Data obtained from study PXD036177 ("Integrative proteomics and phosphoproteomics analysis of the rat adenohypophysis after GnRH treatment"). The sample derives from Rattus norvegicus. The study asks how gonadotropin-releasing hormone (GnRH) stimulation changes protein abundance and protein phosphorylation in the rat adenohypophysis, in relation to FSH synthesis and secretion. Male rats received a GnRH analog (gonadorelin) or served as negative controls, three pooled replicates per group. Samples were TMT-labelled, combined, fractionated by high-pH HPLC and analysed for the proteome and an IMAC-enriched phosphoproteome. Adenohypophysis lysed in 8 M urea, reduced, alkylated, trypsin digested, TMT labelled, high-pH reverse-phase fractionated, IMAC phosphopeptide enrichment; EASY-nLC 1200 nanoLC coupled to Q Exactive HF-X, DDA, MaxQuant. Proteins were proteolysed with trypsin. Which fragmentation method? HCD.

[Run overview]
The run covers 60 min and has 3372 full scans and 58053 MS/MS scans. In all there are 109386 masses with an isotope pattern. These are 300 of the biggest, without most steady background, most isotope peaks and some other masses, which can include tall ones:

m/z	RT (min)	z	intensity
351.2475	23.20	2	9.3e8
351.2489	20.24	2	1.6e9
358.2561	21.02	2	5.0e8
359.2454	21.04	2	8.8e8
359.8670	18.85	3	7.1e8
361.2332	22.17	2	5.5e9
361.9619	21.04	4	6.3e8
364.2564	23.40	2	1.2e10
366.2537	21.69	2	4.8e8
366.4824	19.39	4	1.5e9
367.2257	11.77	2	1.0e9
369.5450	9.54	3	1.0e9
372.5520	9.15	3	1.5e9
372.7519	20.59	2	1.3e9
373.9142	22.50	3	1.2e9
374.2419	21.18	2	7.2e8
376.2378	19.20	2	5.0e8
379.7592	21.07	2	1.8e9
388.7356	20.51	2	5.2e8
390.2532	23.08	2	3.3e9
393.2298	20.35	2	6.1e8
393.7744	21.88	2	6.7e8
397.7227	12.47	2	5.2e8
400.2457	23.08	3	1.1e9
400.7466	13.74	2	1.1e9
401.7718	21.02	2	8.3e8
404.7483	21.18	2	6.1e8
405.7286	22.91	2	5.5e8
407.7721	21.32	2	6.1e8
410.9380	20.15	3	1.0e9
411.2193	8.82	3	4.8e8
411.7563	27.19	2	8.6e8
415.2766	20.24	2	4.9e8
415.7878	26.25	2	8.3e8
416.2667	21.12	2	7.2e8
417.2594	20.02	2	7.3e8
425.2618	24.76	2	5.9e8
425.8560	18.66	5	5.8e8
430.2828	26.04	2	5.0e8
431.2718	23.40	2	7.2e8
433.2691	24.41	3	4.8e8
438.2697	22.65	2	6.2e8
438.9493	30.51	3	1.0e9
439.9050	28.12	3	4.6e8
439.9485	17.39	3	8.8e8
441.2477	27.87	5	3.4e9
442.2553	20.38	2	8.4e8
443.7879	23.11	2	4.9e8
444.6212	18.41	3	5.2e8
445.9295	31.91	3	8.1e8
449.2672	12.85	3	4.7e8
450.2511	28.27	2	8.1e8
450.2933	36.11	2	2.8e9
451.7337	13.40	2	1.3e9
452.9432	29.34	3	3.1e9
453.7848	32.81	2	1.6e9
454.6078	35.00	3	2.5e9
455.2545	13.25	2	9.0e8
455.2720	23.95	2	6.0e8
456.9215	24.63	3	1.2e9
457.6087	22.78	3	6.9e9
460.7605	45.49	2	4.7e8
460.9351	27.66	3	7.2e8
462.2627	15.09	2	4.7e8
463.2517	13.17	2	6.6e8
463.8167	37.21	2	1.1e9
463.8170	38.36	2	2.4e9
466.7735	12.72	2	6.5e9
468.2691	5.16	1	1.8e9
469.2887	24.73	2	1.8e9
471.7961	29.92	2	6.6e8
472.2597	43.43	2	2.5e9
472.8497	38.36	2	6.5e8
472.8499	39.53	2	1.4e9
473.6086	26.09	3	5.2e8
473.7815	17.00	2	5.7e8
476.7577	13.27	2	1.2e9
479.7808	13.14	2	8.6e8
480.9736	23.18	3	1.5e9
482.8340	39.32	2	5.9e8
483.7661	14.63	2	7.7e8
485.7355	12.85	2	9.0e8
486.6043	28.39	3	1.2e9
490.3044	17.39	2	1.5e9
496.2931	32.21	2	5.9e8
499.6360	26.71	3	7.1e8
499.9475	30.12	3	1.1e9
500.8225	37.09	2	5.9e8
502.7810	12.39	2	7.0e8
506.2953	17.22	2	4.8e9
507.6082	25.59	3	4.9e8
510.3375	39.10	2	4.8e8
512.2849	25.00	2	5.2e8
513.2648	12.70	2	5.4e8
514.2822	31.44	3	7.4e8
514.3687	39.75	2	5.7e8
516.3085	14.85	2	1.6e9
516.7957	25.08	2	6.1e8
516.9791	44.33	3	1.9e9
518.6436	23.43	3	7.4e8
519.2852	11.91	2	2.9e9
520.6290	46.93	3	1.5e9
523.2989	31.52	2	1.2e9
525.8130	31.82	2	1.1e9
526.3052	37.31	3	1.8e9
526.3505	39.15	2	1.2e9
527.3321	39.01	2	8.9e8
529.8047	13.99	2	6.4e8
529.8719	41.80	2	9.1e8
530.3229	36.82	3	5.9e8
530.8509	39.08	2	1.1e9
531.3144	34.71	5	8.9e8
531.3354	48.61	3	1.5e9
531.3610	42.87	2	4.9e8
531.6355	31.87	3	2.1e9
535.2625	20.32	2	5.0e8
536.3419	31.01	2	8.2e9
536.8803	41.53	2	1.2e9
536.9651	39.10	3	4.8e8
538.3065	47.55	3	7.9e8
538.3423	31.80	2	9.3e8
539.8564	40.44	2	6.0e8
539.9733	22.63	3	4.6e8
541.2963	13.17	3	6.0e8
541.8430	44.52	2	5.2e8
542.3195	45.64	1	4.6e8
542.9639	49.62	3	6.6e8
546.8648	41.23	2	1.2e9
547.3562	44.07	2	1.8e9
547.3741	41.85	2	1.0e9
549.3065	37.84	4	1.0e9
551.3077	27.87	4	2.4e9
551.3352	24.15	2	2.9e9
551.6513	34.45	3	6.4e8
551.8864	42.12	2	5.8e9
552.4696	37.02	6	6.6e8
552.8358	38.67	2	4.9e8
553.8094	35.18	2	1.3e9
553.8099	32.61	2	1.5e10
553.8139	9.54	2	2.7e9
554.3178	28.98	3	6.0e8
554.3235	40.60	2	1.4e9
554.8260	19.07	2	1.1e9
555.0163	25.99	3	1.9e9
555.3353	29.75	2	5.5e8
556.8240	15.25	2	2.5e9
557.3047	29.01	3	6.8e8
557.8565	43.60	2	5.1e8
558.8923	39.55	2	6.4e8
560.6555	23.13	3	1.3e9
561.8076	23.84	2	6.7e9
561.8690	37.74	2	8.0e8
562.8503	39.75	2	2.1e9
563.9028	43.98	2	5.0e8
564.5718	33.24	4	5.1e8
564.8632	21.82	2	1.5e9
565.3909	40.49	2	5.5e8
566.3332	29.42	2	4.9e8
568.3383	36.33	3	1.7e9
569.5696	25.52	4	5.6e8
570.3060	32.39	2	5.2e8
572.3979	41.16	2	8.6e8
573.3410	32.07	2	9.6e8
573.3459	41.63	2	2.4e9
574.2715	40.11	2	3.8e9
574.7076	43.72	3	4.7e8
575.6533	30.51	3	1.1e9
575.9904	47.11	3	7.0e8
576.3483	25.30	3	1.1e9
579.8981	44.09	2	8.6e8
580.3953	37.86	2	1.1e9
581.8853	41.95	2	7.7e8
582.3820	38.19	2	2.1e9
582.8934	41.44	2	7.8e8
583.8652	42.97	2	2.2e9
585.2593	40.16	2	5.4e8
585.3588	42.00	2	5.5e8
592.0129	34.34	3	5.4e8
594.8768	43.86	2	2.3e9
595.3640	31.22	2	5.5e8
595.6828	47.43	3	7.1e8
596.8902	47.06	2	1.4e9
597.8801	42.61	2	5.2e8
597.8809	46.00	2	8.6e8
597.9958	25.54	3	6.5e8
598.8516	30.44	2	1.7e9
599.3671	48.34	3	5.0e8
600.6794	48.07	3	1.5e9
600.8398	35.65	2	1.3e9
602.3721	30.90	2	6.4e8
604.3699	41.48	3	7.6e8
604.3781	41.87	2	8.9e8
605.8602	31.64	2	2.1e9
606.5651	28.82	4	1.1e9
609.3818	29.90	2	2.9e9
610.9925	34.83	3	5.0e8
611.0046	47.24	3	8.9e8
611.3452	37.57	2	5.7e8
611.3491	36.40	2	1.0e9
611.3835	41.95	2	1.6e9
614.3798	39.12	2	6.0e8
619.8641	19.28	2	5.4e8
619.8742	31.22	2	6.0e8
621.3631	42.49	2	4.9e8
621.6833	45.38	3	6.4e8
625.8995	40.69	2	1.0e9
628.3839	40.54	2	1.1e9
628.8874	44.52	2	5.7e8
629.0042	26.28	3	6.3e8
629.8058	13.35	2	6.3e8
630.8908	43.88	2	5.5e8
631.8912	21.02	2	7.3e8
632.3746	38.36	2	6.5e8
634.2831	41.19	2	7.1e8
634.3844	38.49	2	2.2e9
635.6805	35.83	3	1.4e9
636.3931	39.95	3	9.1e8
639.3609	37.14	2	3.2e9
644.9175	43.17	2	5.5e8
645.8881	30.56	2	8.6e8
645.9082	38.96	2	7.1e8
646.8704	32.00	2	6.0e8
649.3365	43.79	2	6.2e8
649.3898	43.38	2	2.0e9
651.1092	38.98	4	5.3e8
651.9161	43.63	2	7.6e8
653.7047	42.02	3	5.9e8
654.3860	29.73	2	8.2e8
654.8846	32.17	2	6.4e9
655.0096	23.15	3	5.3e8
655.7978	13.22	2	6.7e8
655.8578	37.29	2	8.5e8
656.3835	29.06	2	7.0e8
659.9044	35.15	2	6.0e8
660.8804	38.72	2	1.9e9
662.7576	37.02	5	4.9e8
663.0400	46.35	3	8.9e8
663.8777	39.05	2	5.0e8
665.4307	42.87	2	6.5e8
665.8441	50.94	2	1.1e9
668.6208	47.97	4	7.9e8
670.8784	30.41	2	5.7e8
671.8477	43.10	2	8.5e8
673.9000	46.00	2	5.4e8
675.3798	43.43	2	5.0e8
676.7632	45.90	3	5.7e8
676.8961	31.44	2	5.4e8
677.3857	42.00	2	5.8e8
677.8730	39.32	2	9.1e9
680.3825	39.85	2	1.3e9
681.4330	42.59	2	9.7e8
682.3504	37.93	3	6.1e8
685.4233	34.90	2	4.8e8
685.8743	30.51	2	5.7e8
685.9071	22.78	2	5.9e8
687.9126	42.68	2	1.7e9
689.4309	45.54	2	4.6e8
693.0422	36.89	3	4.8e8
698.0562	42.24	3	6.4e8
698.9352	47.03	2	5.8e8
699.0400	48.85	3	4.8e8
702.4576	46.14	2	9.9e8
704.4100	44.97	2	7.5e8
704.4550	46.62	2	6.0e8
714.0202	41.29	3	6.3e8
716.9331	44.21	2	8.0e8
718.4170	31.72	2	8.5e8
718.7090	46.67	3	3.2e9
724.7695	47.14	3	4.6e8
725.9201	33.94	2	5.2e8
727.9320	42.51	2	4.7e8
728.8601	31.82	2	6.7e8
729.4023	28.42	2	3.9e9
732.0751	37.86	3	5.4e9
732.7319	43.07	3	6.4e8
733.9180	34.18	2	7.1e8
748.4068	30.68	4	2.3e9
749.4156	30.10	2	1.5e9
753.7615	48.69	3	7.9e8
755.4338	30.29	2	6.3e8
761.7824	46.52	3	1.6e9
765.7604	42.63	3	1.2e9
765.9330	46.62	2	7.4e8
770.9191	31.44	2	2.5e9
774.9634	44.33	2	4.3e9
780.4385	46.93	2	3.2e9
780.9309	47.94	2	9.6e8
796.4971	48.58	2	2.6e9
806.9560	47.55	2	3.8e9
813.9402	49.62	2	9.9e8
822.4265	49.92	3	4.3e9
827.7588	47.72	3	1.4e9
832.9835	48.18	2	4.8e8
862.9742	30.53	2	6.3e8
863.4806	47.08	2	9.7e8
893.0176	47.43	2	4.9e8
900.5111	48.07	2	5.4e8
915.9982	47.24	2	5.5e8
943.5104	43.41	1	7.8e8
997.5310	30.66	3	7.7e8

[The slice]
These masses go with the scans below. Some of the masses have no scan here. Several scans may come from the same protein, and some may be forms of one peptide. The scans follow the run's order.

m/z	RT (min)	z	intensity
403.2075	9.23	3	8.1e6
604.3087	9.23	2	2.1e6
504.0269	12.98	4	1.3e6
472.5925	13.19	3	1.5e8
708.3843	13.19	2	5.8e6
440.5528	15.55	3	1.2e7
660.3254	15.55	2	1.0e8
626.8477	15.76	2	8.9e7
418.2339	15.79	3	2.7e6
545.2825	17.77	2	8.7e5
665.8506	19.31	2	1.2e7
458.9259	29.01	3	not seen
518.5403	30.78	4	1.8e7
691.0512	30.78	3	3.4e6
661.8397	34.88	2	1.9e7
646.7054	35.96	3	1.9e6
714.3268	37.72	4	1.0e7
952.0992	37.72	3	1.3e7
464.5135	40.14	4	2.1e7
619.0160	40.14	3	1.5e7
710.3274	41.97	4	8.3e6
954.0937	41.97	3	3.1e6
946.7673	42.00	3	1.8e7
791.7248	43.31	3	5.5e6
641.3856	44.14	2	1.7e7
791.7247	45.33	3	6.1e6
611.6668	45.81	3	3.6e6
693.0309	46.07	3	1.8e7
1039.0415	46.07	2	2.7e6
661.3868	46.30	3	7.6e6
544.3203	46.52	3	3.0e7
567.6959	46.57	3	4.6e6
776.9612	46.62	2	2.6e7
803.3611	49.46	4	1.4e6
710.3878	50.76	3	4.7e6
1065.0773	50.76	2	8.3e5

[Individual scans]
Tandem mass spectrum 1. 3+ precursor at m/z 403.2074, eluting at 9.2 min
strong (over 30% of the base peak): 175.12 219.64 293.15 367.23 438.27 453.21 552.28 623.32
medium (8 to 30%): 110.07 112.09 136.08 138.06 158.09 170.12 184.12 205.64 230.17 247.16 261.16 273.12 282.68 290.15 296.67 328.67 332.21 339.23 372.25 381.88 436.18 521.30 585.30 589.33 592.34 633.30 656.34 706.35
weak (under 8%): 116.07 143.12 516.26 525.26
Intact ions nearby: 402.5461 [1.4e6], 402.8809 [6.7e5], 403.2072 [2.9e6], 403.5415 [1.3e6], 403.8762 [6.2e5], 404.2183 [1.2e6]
ID: [TMT6plex]-HAM[Oxidation]AVYDR (high)
From: Pre-mRNA-splicing factor SYF1 (Xab2, Q99PK0)
Peak assignments: 110.07 imm H, 112.09 imm R-NH3, 136.08 imm Y, 158.09 y1-NH3, 175.12 y1, 184.12 b1^2, 219.64 b2^2, 230.17 whole tag, 273.12 y2-NH3, 290.15 y2, 293.15 b3^2, 328.67 b4^2, 339.23 a1, 367.23 b1, 381.88 precursor-CH4SO^3, 436.18 y3-NH3, 438.27 b2, 453.21 y3, 521.30 b3-CH4SO, 552.28 y4, 585.30 b3, 592.34 b4-CH4SO, 623.32 y5, 656.34 b4, 706.35 y6-CH4SO

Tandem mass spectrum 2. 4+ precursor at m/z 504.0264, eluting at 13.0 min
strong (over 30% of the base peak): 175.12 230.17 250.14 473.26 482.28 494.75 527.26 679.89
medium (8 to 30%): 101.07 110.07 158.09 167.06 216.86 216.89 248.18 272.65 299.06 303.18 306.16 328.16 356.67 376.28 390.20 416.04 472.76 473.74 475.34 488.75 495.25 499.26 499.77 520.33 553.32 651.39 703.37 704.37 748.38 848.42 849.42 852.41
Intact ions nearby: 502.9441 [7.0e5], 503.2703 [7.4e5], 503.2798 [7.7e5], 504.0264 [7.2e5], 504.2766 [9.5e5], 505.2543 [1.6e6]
ID: [TMT6plex]-C[Carbamidomethyl]HQGPVK[TMT6plex]PYQQGR (high)
From: Nuclear pore complex protein Nup153 (Nup153, P49791)
Peak assignments: 101.07 imm Q, 110.07 imm H, 158.09 y1-NH3, 175.12 y1, 230.17 whole tag, 328.16 b3^2, 356.67 b4^2, 390.20 b1, 499.26 a2, 499.77 precursor-NH3^4, 527.26 b2, 553.32 y7^2, 679.89 y10^2, 748.38 y6

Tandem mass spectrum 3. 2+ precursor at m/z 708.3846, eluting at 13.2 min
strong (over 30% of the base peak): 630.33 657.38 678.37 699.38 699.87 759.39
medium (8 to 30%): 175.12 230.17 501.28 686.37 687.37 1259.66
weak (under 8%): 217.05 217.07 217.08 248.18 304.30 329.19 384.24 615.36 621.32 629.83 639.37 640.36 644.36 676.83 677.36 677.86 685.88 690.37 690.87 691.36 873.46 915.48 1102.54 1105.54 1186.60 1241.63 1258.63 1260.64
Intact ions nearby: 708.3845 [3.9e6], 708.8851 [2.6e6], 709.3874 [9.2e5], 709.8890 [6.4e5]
ID: [TMT6plex]-PGPYDRPGTAR (high)
From: Heterogeneous nuclear ribonucleoprotein F (Hnrnpf, Q794E4)
Peak assignments: 175.12 y1, 230.17 whole tag, 329.19 y6^2, 384.24 b2, 501.28 y5, 621.32 b10^2, 639.37 y6-H2O, 640.36 y6-NH3, 644.36 b4, 657.38 y6, 699.38 precursor-H2O^2, 699.87 precursor-NH3^2, 759.39 b5, 915.48 b6, 1241.63 b10

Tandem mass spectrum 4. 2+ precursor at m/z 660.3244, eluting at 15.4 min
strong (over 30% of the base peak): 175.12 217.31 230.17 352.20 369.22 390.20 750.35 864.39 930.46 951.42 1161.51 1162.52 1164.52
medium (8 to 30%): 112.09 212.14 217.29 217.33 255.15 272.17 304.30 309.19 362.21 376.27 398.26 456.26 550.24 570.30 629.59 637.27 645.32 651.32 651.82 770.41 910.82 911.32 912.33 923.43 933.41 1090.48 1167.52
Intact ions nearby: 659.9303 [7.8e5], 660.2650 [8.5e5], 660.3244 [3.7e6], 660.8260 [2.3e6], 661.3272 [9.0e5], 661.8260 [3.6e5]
ID: [TMT6plex]-C[Carbamidomethyl]C[Carbamidomethyl]SINSPPR (high)
From: Vitamin D-binding protein (Gc, P04276)
Peak assignments: 112.09 imm R-NH3, 175.12 y1, 230.17 whole tag, 255.15 y2-NH3, 272.17 y2, 352.20 y3-NH3, 362.21 a1, 369.22 y3, 390.20 b1, 456.26 y4, 550.24 b2, 570.30 y5, 637.27 b3, 651.32 precursor-H2O^2, 651.82 precursor-NH3^2, 750.35 b4, 770.41 y7, 864.39 b5, 923.43 a6, 930.46 y8, 933.41 b6-H2O, 951.42 b6

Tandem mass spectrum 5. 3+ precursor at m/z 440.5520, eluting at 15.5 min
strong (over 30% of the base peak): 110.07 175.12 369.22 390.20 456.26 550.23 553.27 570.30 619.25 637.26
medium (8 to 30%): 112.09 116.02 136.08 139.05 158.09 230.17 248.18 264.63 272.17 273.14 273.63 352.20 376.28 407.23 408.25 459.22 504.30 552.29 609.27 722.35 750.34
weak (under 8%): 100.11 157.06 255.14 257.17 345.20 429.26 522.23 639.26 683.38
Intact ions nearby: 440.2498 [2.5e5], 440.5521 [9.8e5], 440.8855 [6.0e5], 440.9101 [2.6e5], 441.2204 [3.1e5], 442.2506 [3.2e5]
The same neutral mass as scan 4, in a different charge state and at about the same time. The peaks in common include that scan's b2, b3, b4, y1, y2, y3, y4 and y5.
ID: [TMT6plex]-C[Carbamidomethyl]C[Carbamidomethyl]SINSPPR (high)
From: Vitamin D-binding protein (Gc, P04276)
Peak assignments: 112.09 imm R-NH3, 158.09 y1-NH3, 175.12 y1, 230.17 whole tag, 255.14 y2-NH3, 272.17 y2, 352.20 y3-NH3, 369.22 y3, 390.20 b1, 456.26 y4, 522.23 a2, 550.23 b2, 552.29 y5-H2O, 553.27 y5-NH3, 570.30 y5, 609.27 a3, 619.25 b3-H2O, 637.26 b3, 722.35 a4, 750.34 b4

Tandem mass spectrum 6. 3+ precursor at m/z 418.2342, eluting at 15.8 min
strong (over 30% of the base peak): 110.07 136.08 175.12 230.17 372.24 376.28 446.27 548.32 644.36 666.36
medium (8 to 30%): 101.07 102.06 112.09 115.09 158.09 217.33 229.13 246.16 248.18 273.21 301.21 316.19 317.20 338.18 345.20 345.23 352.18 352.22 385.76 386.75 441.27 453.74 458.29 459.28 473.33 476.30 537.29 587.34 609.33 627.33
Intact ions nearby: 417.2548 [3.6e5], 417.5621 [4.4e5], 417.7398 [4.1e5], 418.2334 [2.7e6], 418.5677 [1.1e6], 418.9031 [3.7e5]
ID: [TMT6plex]-AASQGYTVAR (high)
From: Protein sel-1 homolog 1 (Sel1l, Q80Z70)
Peak assignments: 101.07 imm Q, 112.09 imm R-NH3, 136.08 imm Y, 158.09 y1-NH3, 175.12 y1, 229.13 y2-NH3, 230.17 whole tag, 246.16 y2, 273.21 a1, 301.21 b1, 372.24 b2, 441.27 b3-H2O, 446.27 y4, 459.28 b3, 587.34 b4, 609.33 y5, 627.33 b5-NH3, 644.36 b5, 666.36 y6

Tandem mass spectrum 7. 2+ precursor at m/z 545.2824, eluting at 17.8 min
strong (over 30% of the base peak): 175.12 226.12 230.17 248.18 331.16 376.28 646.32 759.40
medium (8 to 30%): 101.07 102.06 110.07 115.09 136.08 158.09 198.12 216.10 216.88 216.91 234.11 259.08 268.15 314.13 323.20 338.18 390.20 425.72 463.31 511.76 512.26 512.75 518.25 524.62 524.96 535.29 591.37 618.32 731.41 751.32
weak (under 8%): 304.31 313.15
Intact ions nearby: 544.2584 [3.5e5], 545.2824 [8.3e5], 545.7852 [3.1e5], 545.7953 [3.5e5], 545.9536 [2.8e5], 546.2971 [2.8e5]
ID: [TMT6plex]-C[Carbamidomethyl]QQIPQS (fairly high)
From: Multivesicular body subunit 12B (Mvb12b, A0ABK0L6V2)
Peak assignments: 101.07 imm Q, 216.10 y2-H2O, 230.17 whole tag, 234.11 y2, 313.15 y3-H2O, 314.13 y3-NH3, 331.16 y3, 390.20 b1, 618.32 a3, 646.32 b3, 731.41 a4, 759.40 b4

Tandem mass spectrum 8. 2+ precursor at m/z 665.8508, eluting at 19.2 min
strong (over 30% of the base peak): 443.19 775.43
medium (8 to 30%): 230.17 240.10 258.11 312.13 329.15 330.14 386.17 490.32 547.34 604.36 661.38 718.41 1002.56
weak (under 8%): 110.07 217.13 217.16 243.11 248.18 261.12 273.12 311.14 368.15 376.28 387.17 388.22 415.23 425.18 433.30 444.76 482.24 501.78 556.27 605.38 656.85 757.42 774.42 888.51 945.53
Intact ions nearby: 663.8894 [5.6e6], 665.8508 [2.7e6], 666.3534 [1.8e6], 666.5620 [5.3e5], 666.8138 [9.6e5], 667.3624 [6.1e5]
ID: [Acetyl]-ASGAGGIGGGGGGGK[TMT6plex] (high)
From: Nuclear pore complex protein Nup153 (Nup153, P49791)
Peak assignments: 230.17 whole tag, 240.10 b3-H2O, 243.11 int GAGG, 258.11 b3, 273.12 int SGAG, 311.14 b4-H2O, 329.15 b4, 368.15 b5-H2O, 376.28 y1, 386.17 b5, 388.22 y8^2, 425.18 b6-H2O, 433.30 y2, 443.19 b6, 444.76 y9^2, 490.32 y3, 501.78 y11^2, 547.34 y4, 556.27 b7, 604.36 y5, 656.85 precursor-H2O^2, 661.38 y6, 718.41 y7, 775.43 y8, 888.51 y9, 945.53 y10, 1002.56 y11

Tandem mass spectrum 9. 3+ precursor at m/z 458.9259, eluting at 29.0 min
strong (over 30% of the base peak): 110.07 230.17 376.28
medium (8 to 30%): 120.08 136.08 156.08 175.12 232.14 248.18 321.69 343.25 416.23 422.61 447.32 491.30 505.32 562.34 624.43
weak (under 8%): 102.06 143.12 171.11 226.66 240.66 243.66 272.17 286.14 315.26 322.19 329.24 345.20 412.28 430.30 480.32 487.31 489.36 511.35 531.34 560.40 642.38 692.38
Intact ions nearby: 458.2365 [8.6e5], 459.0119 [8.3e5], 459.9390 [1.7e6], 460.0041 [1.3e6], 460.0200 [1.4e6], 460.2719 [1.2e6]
ID: unassigned

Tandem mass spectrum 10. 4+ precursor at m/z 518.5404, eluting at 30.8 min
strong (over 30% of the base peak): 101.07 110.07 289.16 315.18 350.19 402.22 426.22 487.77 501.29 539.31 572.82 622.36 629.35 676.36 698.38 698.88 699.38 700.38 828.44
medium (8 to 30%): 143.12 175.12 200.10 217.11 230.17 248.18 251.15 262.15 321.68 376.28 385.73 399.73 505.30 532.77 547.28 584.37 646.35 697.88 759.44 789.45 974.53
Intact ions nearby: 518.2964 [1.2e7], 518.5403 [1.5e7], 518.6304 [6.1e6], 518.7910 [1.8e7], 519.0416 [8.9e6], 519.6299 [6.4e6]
ID: [TMT6plex]-GDVQAQVGLGQLHLHGGR (high)
From: Protein sel-1 homolog 1 (Sel1l, Q80Z70)
Peak assignments: 101.07 imm Q, 110.07 imm H, 175.12 y1, 200.10 int QA, 230.17 whole tag, 251.15 int LH, 289.16 y3, 402.22 b2, 426.22 y4, 487.77 y9^2, 501.29 b3, 539.31 y5, 572.82 y11^2, 622.36 y12^2, 629.35 b4, 676.36 y6, 700.38 b5, 789.45 y7, 828.44 b6, 974.53 y9

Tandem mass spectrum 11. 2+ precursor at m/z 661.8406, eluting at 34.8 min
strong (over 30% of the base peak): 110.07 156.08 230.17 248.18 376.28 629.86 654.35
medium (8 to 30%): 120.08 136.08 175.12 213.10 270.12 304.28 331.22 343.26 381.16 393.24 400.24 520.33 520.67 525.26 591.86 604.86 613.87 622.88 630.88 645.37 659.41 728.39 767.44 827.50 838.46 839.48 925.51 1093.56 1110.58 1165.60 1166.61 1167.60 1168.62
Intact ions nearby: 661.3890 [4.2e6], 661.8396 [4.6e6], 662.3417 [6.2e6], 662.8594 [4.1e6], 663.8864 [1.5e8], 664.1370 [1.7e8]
ID: [TMT6plex]-YFNLASQGGH (high)
From: Protein sel-1 homolog 1 (Sel1l, Q80Z70)
Peak assignments: 110.07 imm H, 120.08 imm F, 136.08 imm Y, 156.08 y1, 213.10 y2, 230.17 whole tag, 270.12 y3, 381.16 y4-NH3, 393.24 b1, 654.35 b3, 767.44 b4, 838.46 b5, 925.51 b6, 1093.56 b8-NH3, 1110.58 b8, 1167.60 b9

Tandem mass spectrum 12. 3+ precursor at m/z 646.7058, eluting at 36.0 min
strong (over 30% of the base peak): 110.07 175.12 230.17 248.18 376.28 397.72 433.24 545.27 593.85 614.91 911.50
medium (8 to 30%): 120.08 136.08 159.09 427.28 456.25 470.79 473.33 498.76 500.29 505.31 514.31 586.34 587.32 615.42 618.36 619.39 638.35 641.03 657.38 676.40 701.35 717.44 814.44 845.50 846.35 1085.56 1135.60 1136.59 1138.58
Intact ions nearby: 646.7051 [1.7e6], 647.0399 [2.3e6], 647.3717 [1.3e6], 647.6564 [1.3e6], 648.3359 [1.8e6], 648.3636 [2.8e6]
ID: [TMT6plex]-RIPSAVSSPLNSPLDR (high)
From: Nuclear pore complex protein Nup153 (Nup153, P49791)
Peak assignments: 175.12 y1, 230.17 whole tag, 427.28 b6^2, 456.25 y8^2, 470.79 b7^2, 500.29 y4, 505.31 b8-H2O^2, 514.31 b8^2, 587.32 y5, 619.39 b10^2, 641.03 precursor-NH3^3, 676.40 b11^2, 701.35 y6, 814.44 y7, 911.50 y8, 1085.56 y10

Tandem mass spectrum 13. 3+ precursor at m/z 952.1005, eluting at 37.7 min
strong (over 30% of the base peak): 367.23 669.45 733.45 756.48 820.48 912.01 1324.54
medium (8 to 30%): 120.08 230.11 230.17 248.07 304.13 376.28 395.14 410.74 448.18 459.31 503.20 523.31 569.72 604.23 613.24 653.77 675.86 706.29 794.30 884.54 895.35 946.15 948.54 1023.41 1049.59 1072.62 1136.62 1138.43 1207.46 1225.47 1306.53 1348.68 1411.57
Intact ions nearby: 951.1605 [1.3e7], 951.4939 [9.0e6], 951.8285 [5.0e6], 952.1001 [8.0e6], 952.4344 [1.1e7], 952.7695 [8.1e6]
ID: [TMT6plex]-EC[Carbamidomethyl]C[Carbamidomethyl]DTQDSVSC[Carbamidomethyl]FSTQSPLM[Oxidation]K[TMT6plex] (high)
From: Vitamin D-binding protein (Gc, P04276)
Peak assignments: 120.08 imm F, 230.11 int TQ, 230.17 whole tag, 248.07 int SC[Carbamidomethyl], 367.23 y4^2, 376.28 y1, 395.14 int SC[Carbamidomethyl]F, 410.74 y5^2, 459.31 y2-CH4SO, 523.31 y2, 669.45 y4-CH4SO, 733.45 y4, 756.48 y5-CH4SO, 794.30 b4, 820.48 y5, 884.54 y6-CH4SO, 895.35 b5, 948.54 y6, 1023.41 b6, 1049.59 y7, 1072.62 y8-CH4SO, 1136.62 y8, 1138.43 b7, 1207.46 b8-H2O, 1225.47 b8, 1306.53 b9-H2O, 1324.54 b9, 1411.57 b10

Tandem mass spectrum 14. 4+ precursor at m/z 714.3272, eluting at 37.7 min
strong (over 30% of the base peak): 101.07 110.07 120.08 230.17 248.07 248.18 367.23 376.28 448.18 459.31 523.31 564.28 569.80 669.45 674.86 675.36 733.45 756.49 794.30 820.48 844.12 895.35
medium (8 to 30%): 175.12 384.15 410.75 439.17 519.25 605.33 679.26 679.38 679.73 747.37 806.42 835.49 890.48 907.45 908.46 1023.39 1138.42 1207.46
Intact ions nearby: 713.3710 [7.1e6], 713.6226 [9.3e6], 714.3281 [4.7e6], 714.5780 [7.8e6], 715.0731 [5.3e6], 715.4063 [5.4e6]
Same neutral mass as scan 13, at another charge and at about the same time. Shared peaks include that scan's b6, b7, y1, y2, y4, y4^2, y5 and y5^2.
ID: [TMT6plex]-EC[Carbamidomethyl]C[Carbamidomethyl]DTQDSVSC[Carbamidomethyl]FSTQSPLM[Oxidation]K[TMT6plex] (high)
From: Vitamin D-binding protein (Gc, P04276)
Peak assignments: 101.07 imm Q, 120.08 imm F, 230.17 whole tag, 248.07 int SC[Carbamidomethyl], 367.23 y4^2, 376.28 y1, 410.75 y5^2, 459.31 y2-CH4SO, 519.25 b2, 523.31 y2, 669.45 y4-CH4SO, 679.26 b3, 733.45 y4, 756.49 y5-CH4SO, 794.30 b4, 820.48 y5, 895.35 b5, 1023.39 b6, 1138.42 b7, 1207.46 b8-H2O

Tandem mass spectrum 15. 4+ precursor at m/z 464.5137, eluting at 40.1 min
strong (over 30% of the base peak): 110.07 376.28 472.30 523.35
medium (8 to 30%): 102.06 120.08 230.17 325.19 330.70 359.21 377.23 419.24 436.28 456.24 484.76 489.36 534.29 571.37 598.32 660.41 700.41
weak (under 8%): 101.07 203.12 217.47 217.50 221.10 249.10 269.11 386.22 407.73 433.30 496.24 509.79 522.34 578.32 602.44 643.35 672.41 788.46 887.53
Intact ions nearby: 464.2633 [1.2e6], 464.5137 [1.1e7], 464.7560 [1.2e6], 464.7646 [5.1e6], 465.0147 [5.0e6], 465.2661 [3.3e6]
ID: [TMT6plex]-EIVEHMVQHFK[TMT6plex] (high)
From: Protein argonaute-2 (Ago2, Q9QZ81)
Peak assignments: 101.07 imm Q, 102.06 imm E, 110.07 imm H, 120.08 imm F, 230.17 whole tag, 269.11 int HM, 330.70 y3^2, 359.21 b1, 376.28 y1, 386.22 y4-NH3^2, 419.24 b5^2, 472.30 b2, 484.76 b6^2, 496.24 int HMVQ, 509.79 y6^2, 523.35 y2, 534.29 b7^2, 571.37 b3, 578.32 y7^2, 598.32 b8^2, 660.41 y3, 672.41 a4, 700.41 b4, 788.46 y4, 887.53 y5

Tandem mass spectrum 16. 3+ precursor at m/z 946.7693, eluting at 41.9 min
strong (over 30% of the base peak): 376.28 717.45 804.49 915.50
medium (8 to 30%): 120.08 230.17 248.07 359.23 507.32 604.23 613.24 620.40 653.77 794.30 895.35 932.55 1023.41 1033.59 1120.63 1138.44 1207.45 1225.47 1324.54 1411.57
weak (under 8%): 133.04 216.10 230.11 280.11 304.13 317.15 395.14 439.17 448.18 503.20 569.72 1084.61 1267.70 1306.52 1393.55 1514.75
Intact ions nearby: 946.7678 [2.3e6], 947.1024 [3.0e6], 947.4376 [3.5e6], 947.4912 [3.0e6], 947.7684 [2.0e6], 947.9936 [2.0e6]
Relative to scan 13, this peptide measures about 15.99 Da lighter. The peaks in common include scan 13's b4, b5, b6, b7, b8, b9, b10 and y1. Shifted by that mass, divided by the ion's charge: scan 13's y2 to 507.32, y4 to 717.45, y4^2 to 359.23, y5 to 804.49, y6 to 932.55.
ID: [TMT6plex]-EC[Carbamidomethyl]C[Carbamidomethyl]DTQDSVSC[Carbamidomethyl]FSTQSPLMK[TMT6plex] (high)
From: Vitamin D-binding protein (Gc, P04276)
Peak assignments: 120.08 imm F, 133.04 imm C(cam), 216.10 int QS, 230.11 int TQ, 230.17 whole tag, 248.07 int SC[Carbamidomethyl], 317.15 int STQ, 359.23 y4^2, 376.28 y1, 395.14 int SC[Carbamidomethyl]F, 507.32 y2, 620.40 y3, 717.45 y4, 794.30 b4, 804.49 y5, 895.35 b5, 932.55 y6, 1023.41 b6, 1033.59 y7, 1120.63 y8, 1138.44 b7, 1207.45 b8-H2O, 1225.47 b8, 1267.70 y9, 1306.52 b9-H2O, 1324.54 b9, 1393.55 b10-H2O, 1411.57 b10, 1514.75 y11

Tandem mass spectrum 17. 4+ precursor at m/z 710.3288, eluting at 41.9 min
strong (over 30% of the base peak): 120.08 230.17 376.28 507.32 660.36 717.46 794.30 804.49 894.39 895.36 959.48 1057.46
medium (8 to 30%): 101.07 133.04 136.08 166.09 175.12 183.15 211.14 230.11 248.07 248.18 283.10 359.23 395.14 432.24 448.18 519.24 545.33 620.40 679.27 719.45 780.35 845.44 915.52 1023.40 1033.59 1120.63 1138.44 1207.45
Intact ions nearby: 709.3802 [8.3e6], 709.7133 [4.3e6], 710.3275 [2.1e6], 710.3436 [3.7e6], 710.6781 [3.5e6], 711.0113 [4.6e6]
The same neutral mass as scan 16, in a different charge state and at about the same time. The peaks in common include scan 16's y1, y2, y3, y4, y4^2, y5, y7 and y8.
ID: [TMT6plex]-EC[Carbamidomethyl]C[Carbamidomethyl]DTQDSVSC[Carbamidomethyl]FSTQSPLMK[TMT6plex] (high)
From: Vitamin D-binding protein (Gc, P04276)
Peak assignments: 101.07 imm Q, 120.08 imm F, 133.04 imm C(cam), 183.15 int PL-CO, 211.14 int PL, 230.11 int TQ, 230.17 whole tag, 248.07 int SC[Carbamidomethyl], 359.23 y4^2, 376.28 y1, 395.14 int SC[Carbamidomethyl]F, 507.32 y2, 519.24 b2, 620.40 y3, 679.27 b3, 717.46 y4, 794.30 b4, 804.49 y5, 895.36 b5, 915.52 y6-NH3, 1023.40 b6, 1033.59 y7, 1120.63 y8, 1138.44 b7, 1207.45 b8-H2O
Looks chimeric with: [TMT6plex]-MALDGQNIYNAC[Carbamidomethyl]C[Carbamidomethyl]TLR (3+, m/z 710.34): 175.12 y1, 545.33 b3, 660.36 b4, 780.35 y6, 845.44 b6, 894.39 y7, 959.48 b7, 1057.46 y8

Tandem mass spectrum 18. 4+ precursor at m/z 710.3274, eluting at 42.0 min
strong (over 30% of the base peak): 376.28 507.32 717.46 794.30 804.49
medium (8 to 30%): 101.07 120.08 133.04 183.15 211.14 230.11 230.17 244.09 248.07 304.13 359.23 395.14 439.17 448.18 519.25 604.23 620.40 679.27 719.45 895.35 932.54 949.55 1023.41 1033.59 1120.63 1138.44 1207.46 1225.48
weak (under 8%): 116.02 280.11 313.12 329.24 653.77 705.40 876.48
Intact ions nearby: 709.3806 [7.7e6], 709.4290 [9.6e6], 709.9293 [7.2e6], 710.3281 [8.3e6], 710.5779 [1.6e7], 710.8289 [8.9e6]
Same neutral mass as scan 16, at another charge and at about the same time. The peaks in common include that scan's y2, y3, y4, y4^2, y5, y6, y7 and y8.
ID: [TMT6plex]-EC[Carbamidomethyl]C[Carbamidomethyl]DTQDSVSC[Carbamidomethyl]FSTQSPLMK[TMT6plex] (high)
From: Vitamin D-binding protein (Gc, P04276)
Peak assignments: 101.07 imm Q, 120.08 imm F, 133.04 imm C(cam), 183.15 int PL-CO, 211.14 int PL, 230.11 int TQ, 230.17 whole tag, 244.09 int QD, 248.07 int SC[Carbamidomethyl], 359.23 y4^2, 376.28 y1, 395.14 int SC[Carbamidomethyl]F, 507.32 y2, 519.25 b2, 620.40 y3, 679.27 b3, 717.46 y4, 794.30 b4, 804.49 y5, 895.35 b5, 932.54 y6, 1023.41 b6, 1033.59 y7, 1120.63 y8, 1138.44 b7, 1207.46 b8-H2O, 1225.48 b8

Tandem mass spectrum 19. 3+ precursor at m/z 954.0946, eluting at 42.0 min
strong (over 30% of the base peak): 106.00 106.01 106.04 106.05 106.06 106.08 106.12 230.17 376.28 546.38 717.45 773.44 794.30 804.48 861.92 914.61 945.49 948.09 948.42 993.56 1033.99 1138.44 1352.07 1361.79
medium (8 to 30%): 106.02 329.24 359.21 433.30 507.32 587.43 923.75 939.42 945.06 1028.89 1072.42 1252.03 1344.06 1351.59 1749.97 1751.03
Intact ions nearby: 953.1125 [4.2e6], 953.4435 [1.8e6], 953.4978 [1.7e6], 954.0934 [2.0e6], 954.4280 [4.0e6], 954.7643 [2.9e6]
ID: unknown

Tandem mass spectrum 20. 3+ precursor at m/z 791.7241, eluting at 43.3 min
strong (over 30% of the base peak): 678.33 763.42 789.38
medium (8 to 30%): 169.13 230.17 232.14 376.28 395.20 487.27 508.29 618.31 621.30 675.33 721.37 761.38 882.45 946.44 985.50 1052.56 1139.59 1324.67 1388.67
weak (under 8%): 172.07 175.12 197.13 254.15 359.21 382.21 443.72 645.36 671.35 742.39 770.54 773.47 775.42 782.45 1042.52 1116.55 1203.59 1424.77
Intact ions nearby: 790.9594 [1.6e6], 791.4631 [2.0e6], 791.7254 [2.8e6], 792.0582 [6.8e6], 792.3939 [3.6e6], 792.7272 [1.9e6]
ID: [TMT6plex]-AADMGNPVGQSGLGM[Oxidation]AYLYGR (high)
From: Protein sel-1 homolog 1 (Sel1l, Q80Z70)
Peak assignments: 169.13 int PV-CO, 172.07 int GN, 175.12 y1, 197.13 int PV, 230.17 whole tag, 232.14 y2, 254.15 int PVG, 382.21 int PVGQ, 395.20 y3, 487.27 b3, 508.29 y4, 618.31 b4, 671.35 y5, 675.33 b5, 742.39 y6, 761.38 a6, 789.38 b6, 882.45 y8-CH4SO, 946.44 y8, 985.50 b8, 1042.52 b9, 1052.56 y10-CH4SO, 1116.55 y10, 1139.59 y11-CH4SO, 1203.59 y11, 1324.67 y13-CH4SO, 1388.67 y13

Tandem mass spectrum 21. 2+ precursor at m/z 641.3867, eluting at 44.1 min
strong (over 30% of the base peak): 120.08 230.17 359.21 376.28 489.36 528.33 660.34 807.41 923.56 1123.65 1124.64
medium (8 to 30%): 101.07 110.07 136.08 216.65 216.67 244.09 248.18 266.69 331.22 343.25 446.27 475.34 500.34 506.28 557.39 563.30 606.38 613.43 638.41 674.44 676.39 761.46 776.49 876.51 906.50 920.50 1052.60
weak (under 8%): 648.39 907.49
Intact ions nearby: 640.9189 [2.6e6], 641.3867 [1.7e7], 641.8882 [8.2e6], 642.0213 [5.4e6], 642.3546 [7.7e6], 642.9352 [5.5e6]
ID: [TMT6plex]-EFGIMVK[TMT6plex] (high)
From: Protein argonaute-2 (Ago2, Q9QZ81)
Peak assignments: 120.08 imm F, 230.17 whole tag, 331.22 a1, 359.21 b1, 376.28 y1, 475.34 y2, 506.28 b2, 563.30 b3, 606.38 y3, 648.39 a4, 676.39 b4, 776.49 y5, 807.41 b5, 906.50 b6, 923.56 y6

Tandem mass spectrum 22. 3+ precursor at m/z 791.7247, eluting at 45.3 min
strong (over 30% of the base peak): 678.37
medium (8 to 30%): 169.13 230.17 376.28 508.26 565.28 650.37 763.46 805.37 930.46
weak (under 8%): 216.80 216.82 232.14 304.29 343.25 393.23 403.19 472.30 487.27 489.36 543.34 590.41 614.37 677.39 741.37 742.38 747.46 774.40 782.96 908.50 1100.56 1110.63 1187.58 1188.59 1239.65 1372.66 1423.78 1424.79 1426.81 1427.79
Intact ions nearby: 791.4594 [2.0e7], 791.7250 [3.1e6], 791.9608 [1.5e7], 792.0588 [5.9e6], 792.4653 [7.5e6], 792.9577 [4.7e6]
Same precursor as scan 20, but 2 min later. A modification may sit on another residue here, which would move the fragments between the two sites. Shared peaks include that scan's b3, y2 and y6.
ID: [TMT6plex]-AADM[Oxidation]GNPVGQSGLGMAYLYGR (fairly high)
From: Protein sel-1 homolog 1 (Sel1l, Q80Z70)
Peak assignments: 230.17 whole tag, 232.14 y2, 487.27 b3, 741.37 b6-CH4SO, 742.38 y6, 805.37 b6, 930.46 y8, 1100.56 y10, 1187.58 y11, 1188.59 y11 iso1, 1372.66 y13

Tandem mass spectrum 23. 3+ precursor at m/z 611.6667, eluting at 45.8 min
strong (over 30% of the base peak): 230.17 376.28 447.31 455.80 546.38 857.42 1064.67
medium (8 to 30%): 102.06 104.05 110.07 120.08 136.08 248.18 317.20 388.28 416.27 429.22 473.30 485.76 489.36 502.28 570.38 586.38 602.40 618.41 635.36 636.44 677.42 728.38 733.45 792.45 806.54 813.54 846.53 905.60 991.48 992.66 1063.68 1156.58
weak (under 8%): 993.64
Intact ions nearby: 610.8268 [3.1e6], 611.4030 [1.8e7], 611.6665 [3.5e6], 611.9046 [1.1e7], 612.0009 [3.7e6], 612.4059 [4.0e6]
ID: [TMT6plex]-NASPEELADMVAK[TMT6plex] (high)
From: Vitamin D-binding protein (Gc, P04276)
Peak assignments: 102.06 imm E, 104.05 imm M, 230.17 whole tag, 376.28 y1, 447.31 y2, 502.28 b3, 546.38 y3, 677.42 y4, 728.38 b5, 792.45 y5, 857.42 b6, 1156.58 b9

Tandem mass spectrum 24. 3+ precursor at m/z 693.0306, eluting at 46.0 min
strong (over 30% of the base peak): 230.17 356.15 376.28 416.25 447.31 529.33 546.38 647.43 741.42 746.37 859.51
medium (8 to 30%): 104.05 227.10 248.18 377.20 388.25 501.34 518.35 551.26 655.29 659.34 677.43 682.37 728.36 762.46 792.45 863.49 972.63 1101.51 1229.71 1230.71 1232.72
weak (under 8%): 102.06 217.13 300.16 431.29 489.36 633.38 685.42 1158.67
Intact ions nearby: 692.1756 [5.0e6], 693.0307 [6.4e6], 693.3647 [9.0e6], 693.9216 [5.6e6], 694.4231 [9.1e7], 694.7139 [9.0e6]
Relative to scan 23, the neutral mass is about 244.09 Da heavier. Recurring here: scan 23's y1, y2, y3, y4 and y5. Moved by the same mass: scan 23's b3 to 746.37 (b5 here), b6 to 1101.51 (b8 here).
ID: [TMT6plex]-M[Oxidation]PNASPEELADMVAK[TMT6plex] (high)
From: Vitamin D-binding protein (Gc, P04276)
Peak assignments: 102.06 imm E, 104.05 imm M, 227.10 int PE, 230.17 whole tag, 300.16 int LAD, 356.15 int PEE, 376.28 y1, 377.20 b1, 447.31 y2, 546.38 y3, 655.29 int PEELAD, 659.34 b4, 677.43 y4, 682.37 b5-CH4SO, 728.36 b5-H2O, 746.37 b5, 792.45 y5, 863.49 y6, 1101.51 b8

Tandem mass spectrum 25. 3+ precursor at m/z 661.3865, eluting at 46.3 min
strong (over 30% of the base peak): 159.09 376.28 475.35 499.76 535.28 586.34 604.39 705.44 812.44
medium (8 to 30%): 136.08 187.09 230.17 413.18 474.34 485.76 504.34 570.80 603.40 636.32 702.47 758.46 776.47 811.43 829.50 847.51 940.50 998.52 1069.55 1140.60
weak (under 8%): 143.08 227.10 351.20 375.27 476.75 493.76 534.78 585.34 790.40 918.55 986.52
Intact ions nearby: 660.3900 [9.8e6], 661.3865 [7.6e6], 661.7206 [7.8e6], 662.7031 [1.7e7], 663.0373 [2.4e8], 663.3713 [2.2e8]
ID: [TMT6plex]-DYQPGITYIVVQK[TMT6plex] (high)
From: a variant or close relative of Protein argonaute-2 (Ago2, Q9QZ81)
Peak assignments: 136.08 imm Y, 230.17 whole tag, 376.28 y1, 504.34 y2, 603.40 y3, 636.32 b3, 702.47 y4, 790.40 b5, 986.52 b7-H2O

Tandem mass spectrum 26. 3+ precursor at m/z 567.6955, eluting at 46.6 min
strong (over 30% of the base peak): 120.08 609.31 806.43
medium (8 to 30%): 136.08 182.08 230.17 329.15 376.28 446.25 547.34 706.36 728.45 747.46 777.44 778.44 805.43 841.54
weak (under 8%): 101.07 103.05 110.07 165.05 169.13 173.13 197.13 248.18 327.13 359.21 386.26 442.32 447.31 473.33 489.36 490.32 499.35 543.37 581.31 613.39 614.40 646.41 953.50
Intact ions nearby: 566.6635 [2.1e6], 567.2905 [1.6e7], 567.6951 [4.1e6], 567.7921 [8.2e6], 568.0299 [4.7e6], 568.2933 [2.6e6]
ID: [TMT6plex]-LVTANIITVGNK[TMT6plex] (high)
From: Arsenite methyltransferase (As3mt, Q8VHT6)
Peak assignments: 230.17 whole tag, 376.28 y1, 442.32 b2, 490.32 y2, 543.37 b3, 547.34 y3, 614.40 b4, 646.41 y4, 728.45 b5, 747.46 y5, 841.54 b6

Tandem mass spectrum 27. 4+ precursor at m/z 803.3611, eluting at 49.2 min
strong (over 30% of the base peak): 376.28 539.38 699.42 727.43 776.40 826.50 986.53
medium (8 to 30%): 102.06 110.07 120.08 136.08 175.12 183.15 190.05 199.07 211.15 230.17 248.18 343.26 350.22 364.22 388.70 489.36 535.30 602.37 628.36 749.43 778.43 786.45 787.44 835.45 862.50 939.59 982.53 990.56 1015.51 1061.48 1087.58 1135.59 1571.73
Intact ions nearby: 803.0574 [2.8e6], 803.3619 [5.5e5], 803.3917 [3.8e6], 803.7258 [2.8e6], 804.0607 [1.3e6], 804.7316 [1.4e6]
ID: [Acetyl]-M[Oxidation]EDSM[Oxidation]DMDMSPLRPQNYLFGC[Carbamidomethyl]ELK[TMT6plex] (very low); else [Acetyl]-M[Oxidation]EDSMDM[Oxidation]DMSPLRPQNYLFGC[Carbamidomethyl]ELK[TMT6plex] (very low); else [Acetyl]-M[Oxidation]EDSMDMDM[Oxidation]SPLRPQNYLFGC[Carbamidomethyl]ELK[TMT6plex] (very low); else [Acetyl]-MEDSM[Oxidation]DM[Oxidation]DMSPLRPQNYLFGC[Carbamidomethyl]ELK[TMT6plex] (very low)
The peaks do not settle the modification site.
From: Nucleophosmin (Npm1, P13084), if the peptide is right
Peak assignments under the best match: 102.06 imm E, 120.08 imm F, 136.08 imm Y, 190.05 b1, 230.17 whole tag, 376.28 y1, 489.36 y2, 778.43 y4, 835.45 y5, 982.53 y6

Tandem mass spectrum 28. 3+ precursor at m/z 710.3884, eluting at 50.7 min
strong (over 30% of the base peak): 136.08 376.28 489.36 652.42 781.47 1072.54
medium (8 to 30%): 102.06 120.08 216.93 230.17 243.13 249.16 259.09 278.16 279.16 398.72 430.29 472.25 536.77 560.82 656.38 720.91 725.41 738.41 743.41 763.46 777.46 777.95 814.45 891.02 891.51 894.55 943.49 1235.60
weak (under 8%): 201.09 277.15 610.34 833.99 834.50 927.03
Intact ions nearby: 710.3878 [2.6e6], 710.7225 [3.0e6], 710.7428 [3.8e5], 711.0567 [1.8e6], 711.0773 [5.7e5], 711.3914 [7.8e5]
ID: [TMT6plex]-LSPESAEEYIEYLK[TMT6plex] (high)
From: Pre-mRNA-splicing factor SYF1 (Xab2, Q99PK0)
Peak assignments: 102.06 imm E, 136.08 imm Y, 201.09 int AE, 230.17 whole tag, 243.13 int IE, 249.16 int YI-CO, 259.09 int EE, 277.15 int YI, 376.28 y1, 430.29 b2, 489.36 y2, 652.42 y3, 656.38 b4, 725.41 b5-H2O, 743.41 b5, 763.46 y4-H2O, 781.47 y4, 814.45 b6, 894.55 y5, 943.49 b7, 1072.54 b8, 1235.60 b9

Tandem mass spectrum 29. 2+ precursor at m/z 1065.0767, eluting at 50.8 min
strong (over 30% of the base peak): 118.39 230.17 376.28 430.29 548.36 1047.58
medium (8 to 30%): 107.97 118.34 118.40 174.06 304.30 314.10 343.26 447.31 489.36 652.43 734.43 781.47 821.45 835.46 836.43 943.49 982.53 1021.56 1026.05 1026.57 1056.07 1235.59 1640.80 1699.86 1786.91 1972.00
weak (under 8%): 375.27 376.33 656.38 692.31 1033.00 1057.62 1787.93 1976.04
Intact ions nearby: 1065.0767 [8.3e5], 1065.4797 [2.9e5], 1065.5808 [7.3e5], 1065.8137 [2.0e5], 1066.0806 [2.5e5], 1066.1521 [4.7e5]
Same neutral mass as scan 28, at another charge and at about the same time. The peaks in common include that scan's b2, b4, b7, b9, y1, y2, y3 and y4.
ID: [TMT6plex]-LSPESAEEYIEYLK[TMT6plex] (high)
From: Pre-mRNA-splicing factor SYF1 (Xab2, Q99PK0)
Peak assignments: 230.17 whole tag, 343.26 b1, 376.28 y1, 430.29 b2, 489.36 y2, 652.43 y3, 656.38 b4, 781.47 y4, 943.49 b7, 1056.07 precursor-H2O^2, 1057.62 y6, 1235.59 b9, 1640.80 b12, 1699.86 y12, 1786.91 y13

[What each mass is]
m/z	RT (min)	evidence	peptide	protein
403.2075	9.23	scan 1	[TMT6plex]-HAM[Oxidation]AVYDR	Xab2
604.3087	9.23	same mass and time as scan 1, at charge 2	[TMT6plex]-HAM[Oxidation]AVYDR	Xab2
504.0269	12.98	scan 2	[TMT6plex]-C[Carbamidomethyl]HQGPVK[TMT6plex]PYQQGR	Nup153
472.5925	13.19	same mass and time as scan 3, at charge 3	[TMT6plex]-PGPYDRPGTAR	Hnrnpf
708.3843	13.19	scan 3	[TMT6plex]-PGPYDRPGTAR	Hnrnpf
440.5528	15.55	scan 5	[TMT6plex]-C[Carbamidomethyl]C[Carbamidomethyl]SINSPPR	Gc
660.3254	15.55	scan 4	[TMT6plex]-C[Carbamidomethyl]C[Carbamidomethyl]SINSPPR	Gc
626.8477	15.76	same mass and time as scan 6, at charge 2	[TMT6plex]-AASQGYTVAR	Sel1l
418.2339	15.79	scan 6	[TMT6plex]-AASQGYTVAR	Sel1l
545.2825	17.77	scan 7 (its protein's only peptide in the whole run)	[TMT6plex]-C[Carbamidomethyl]QQIPQS	Mvb12b (rests on one peptide)
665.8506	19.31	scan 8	[Acetyl]-ASGAGGIGGGGGGGK[TMT6plex]	Nup153
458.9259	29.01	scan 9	unassigned	-
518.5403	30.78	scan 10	[TMT6plex]-GDVQAQVGLGQLHLHGGR	Sel1l
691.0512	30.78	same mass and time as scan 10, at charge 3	[TMT6plex]-GDVQAQVGLGQLHLHGGR	Sel1l
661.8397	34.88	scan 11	[TMT6plex]-YFNLASQGGH	Sel1l
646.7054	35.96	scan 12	[TMT6plex]-RIPSAVSSPLNSPLDR	Nup153
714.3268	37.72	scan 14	[TMT6plex]-EC[Carbamidomethyl]C[Carbamidomethyl]DTQDSVSC[Carbamidomethyl]FSTQSPLM[Oxidation]K[TMT6plex]	Gc
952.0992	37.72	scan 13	[TMT6plex]-EC[Carbamidomethyl]C[Carbamidomethyl]DTQDSVSC[Carbamidomethyl]FSTQSPLM[Oxidation]K[TMT6plex]	Gc
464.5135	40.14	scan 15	[TMT6plex]-EIVEHMVQHFK[TMT6plex]	Ago2
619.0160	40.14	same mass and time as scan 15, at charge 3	[TMT6plex]-EIVEHMVQHFK[TMT6plex]	Ago2
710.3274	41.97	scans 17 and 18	[TMT6plex]-EC[Carbamidomethyl]C[Carbamidomethyl]DTQDSVSC[Carbamidomethyl]FSTQSPLMK[TMT6plex]	Gc
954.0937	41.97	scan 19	unassigned	-
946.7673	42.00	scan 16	[TMT6plex]-EC[Carbamidomethyl]C[Carbamidomethyl]DTQDSVSC[Carbamidomethyl]FSTQSPLMK[TMT6plex]	Gc
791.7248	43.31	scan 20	[TMT6plex]-AADMGNPVGQSGLGM[Oxidation]AYLYGR	Sel1l
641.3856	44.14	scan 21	[TMT6plex]-EFGIMVK[TMT6plex]	Ago2
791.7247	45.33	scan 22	[TMT6plex]-AADM[Oxidation]GNPVGQSGLGMAYLYGR	Sel1l
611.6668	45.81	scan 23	[TMT6plex]-NASPEELADMVAK[TMT6plex]	Gc
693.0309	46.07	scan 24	[TMT6plex]-M[Oxidation]PNASPEELADMVAK[TMT6plex]	Gc
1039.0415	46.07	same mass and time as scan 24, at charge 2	[TMT6plex]-M[Oxidation]PNASPEELADMVAK[TMT6plex]	Gc
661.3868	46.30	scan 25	[TMT6plex]-DYQPGITYIVVQK[TMT6plex]	a variant or close relative of Ago2
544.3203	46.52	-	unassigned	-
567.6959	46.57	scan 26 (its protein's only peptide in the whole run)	[TMT6plex]-LVTANIITVGNK[TMT6plex]	As3mt (rests on one peptide)
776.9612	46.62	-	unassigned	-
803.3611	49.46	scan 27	[Acetyl]-M[Oxidation]EDSM[Oxidation]DMDMSPLRPQNYLFGC[Carbamidomethyl]ELK[TMT6plex] (only a guess)	Npm1, if the peptide is right
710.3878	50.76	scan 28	[TMT6plex]-LSPESAEEYIEYLK[TMT6plex]	Xab2
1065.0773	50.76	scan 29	[TMT6plex]-LSPESAEEYIEYLK[TMT6plex]	Xab2

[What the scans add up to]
- Scans 1, 28 and 29: 2 peptides of Pre-mRNA-splicing factor SYF1 (Xab2, Q99PK0). These scans cover residues 175-188 and 611-618 of its 855 residues.
- Scans 2, 8 and 12: 3 peptides of Nuclear pore complex protein Nup153 (Nup153, P49791). These scans cover residues 2-16, 22-34 and 328-343 of its 1468 residues.
- Scans 4, 5, 13, 14, 16, 17, 18, 23 and 24: 4 peptides of Vitamin D-binding protein (Gc, P04276). These scans cover residues 374-393, 430-444 and 452-460 of its 476 residues.
- Scans 6, 10, 11, 20 and 22: 4 peptides of Protein sel-1 homolog 1 (Sel1l, Q80Z70). These scans cover residues 371-388, 441-461, 509-518 and 621-630 of its 794 residues.
- Scans 15, 21 and 25: 3 peptides of Protein argonaute-2 (Ago2, Q9QZ81) or of its close relatives.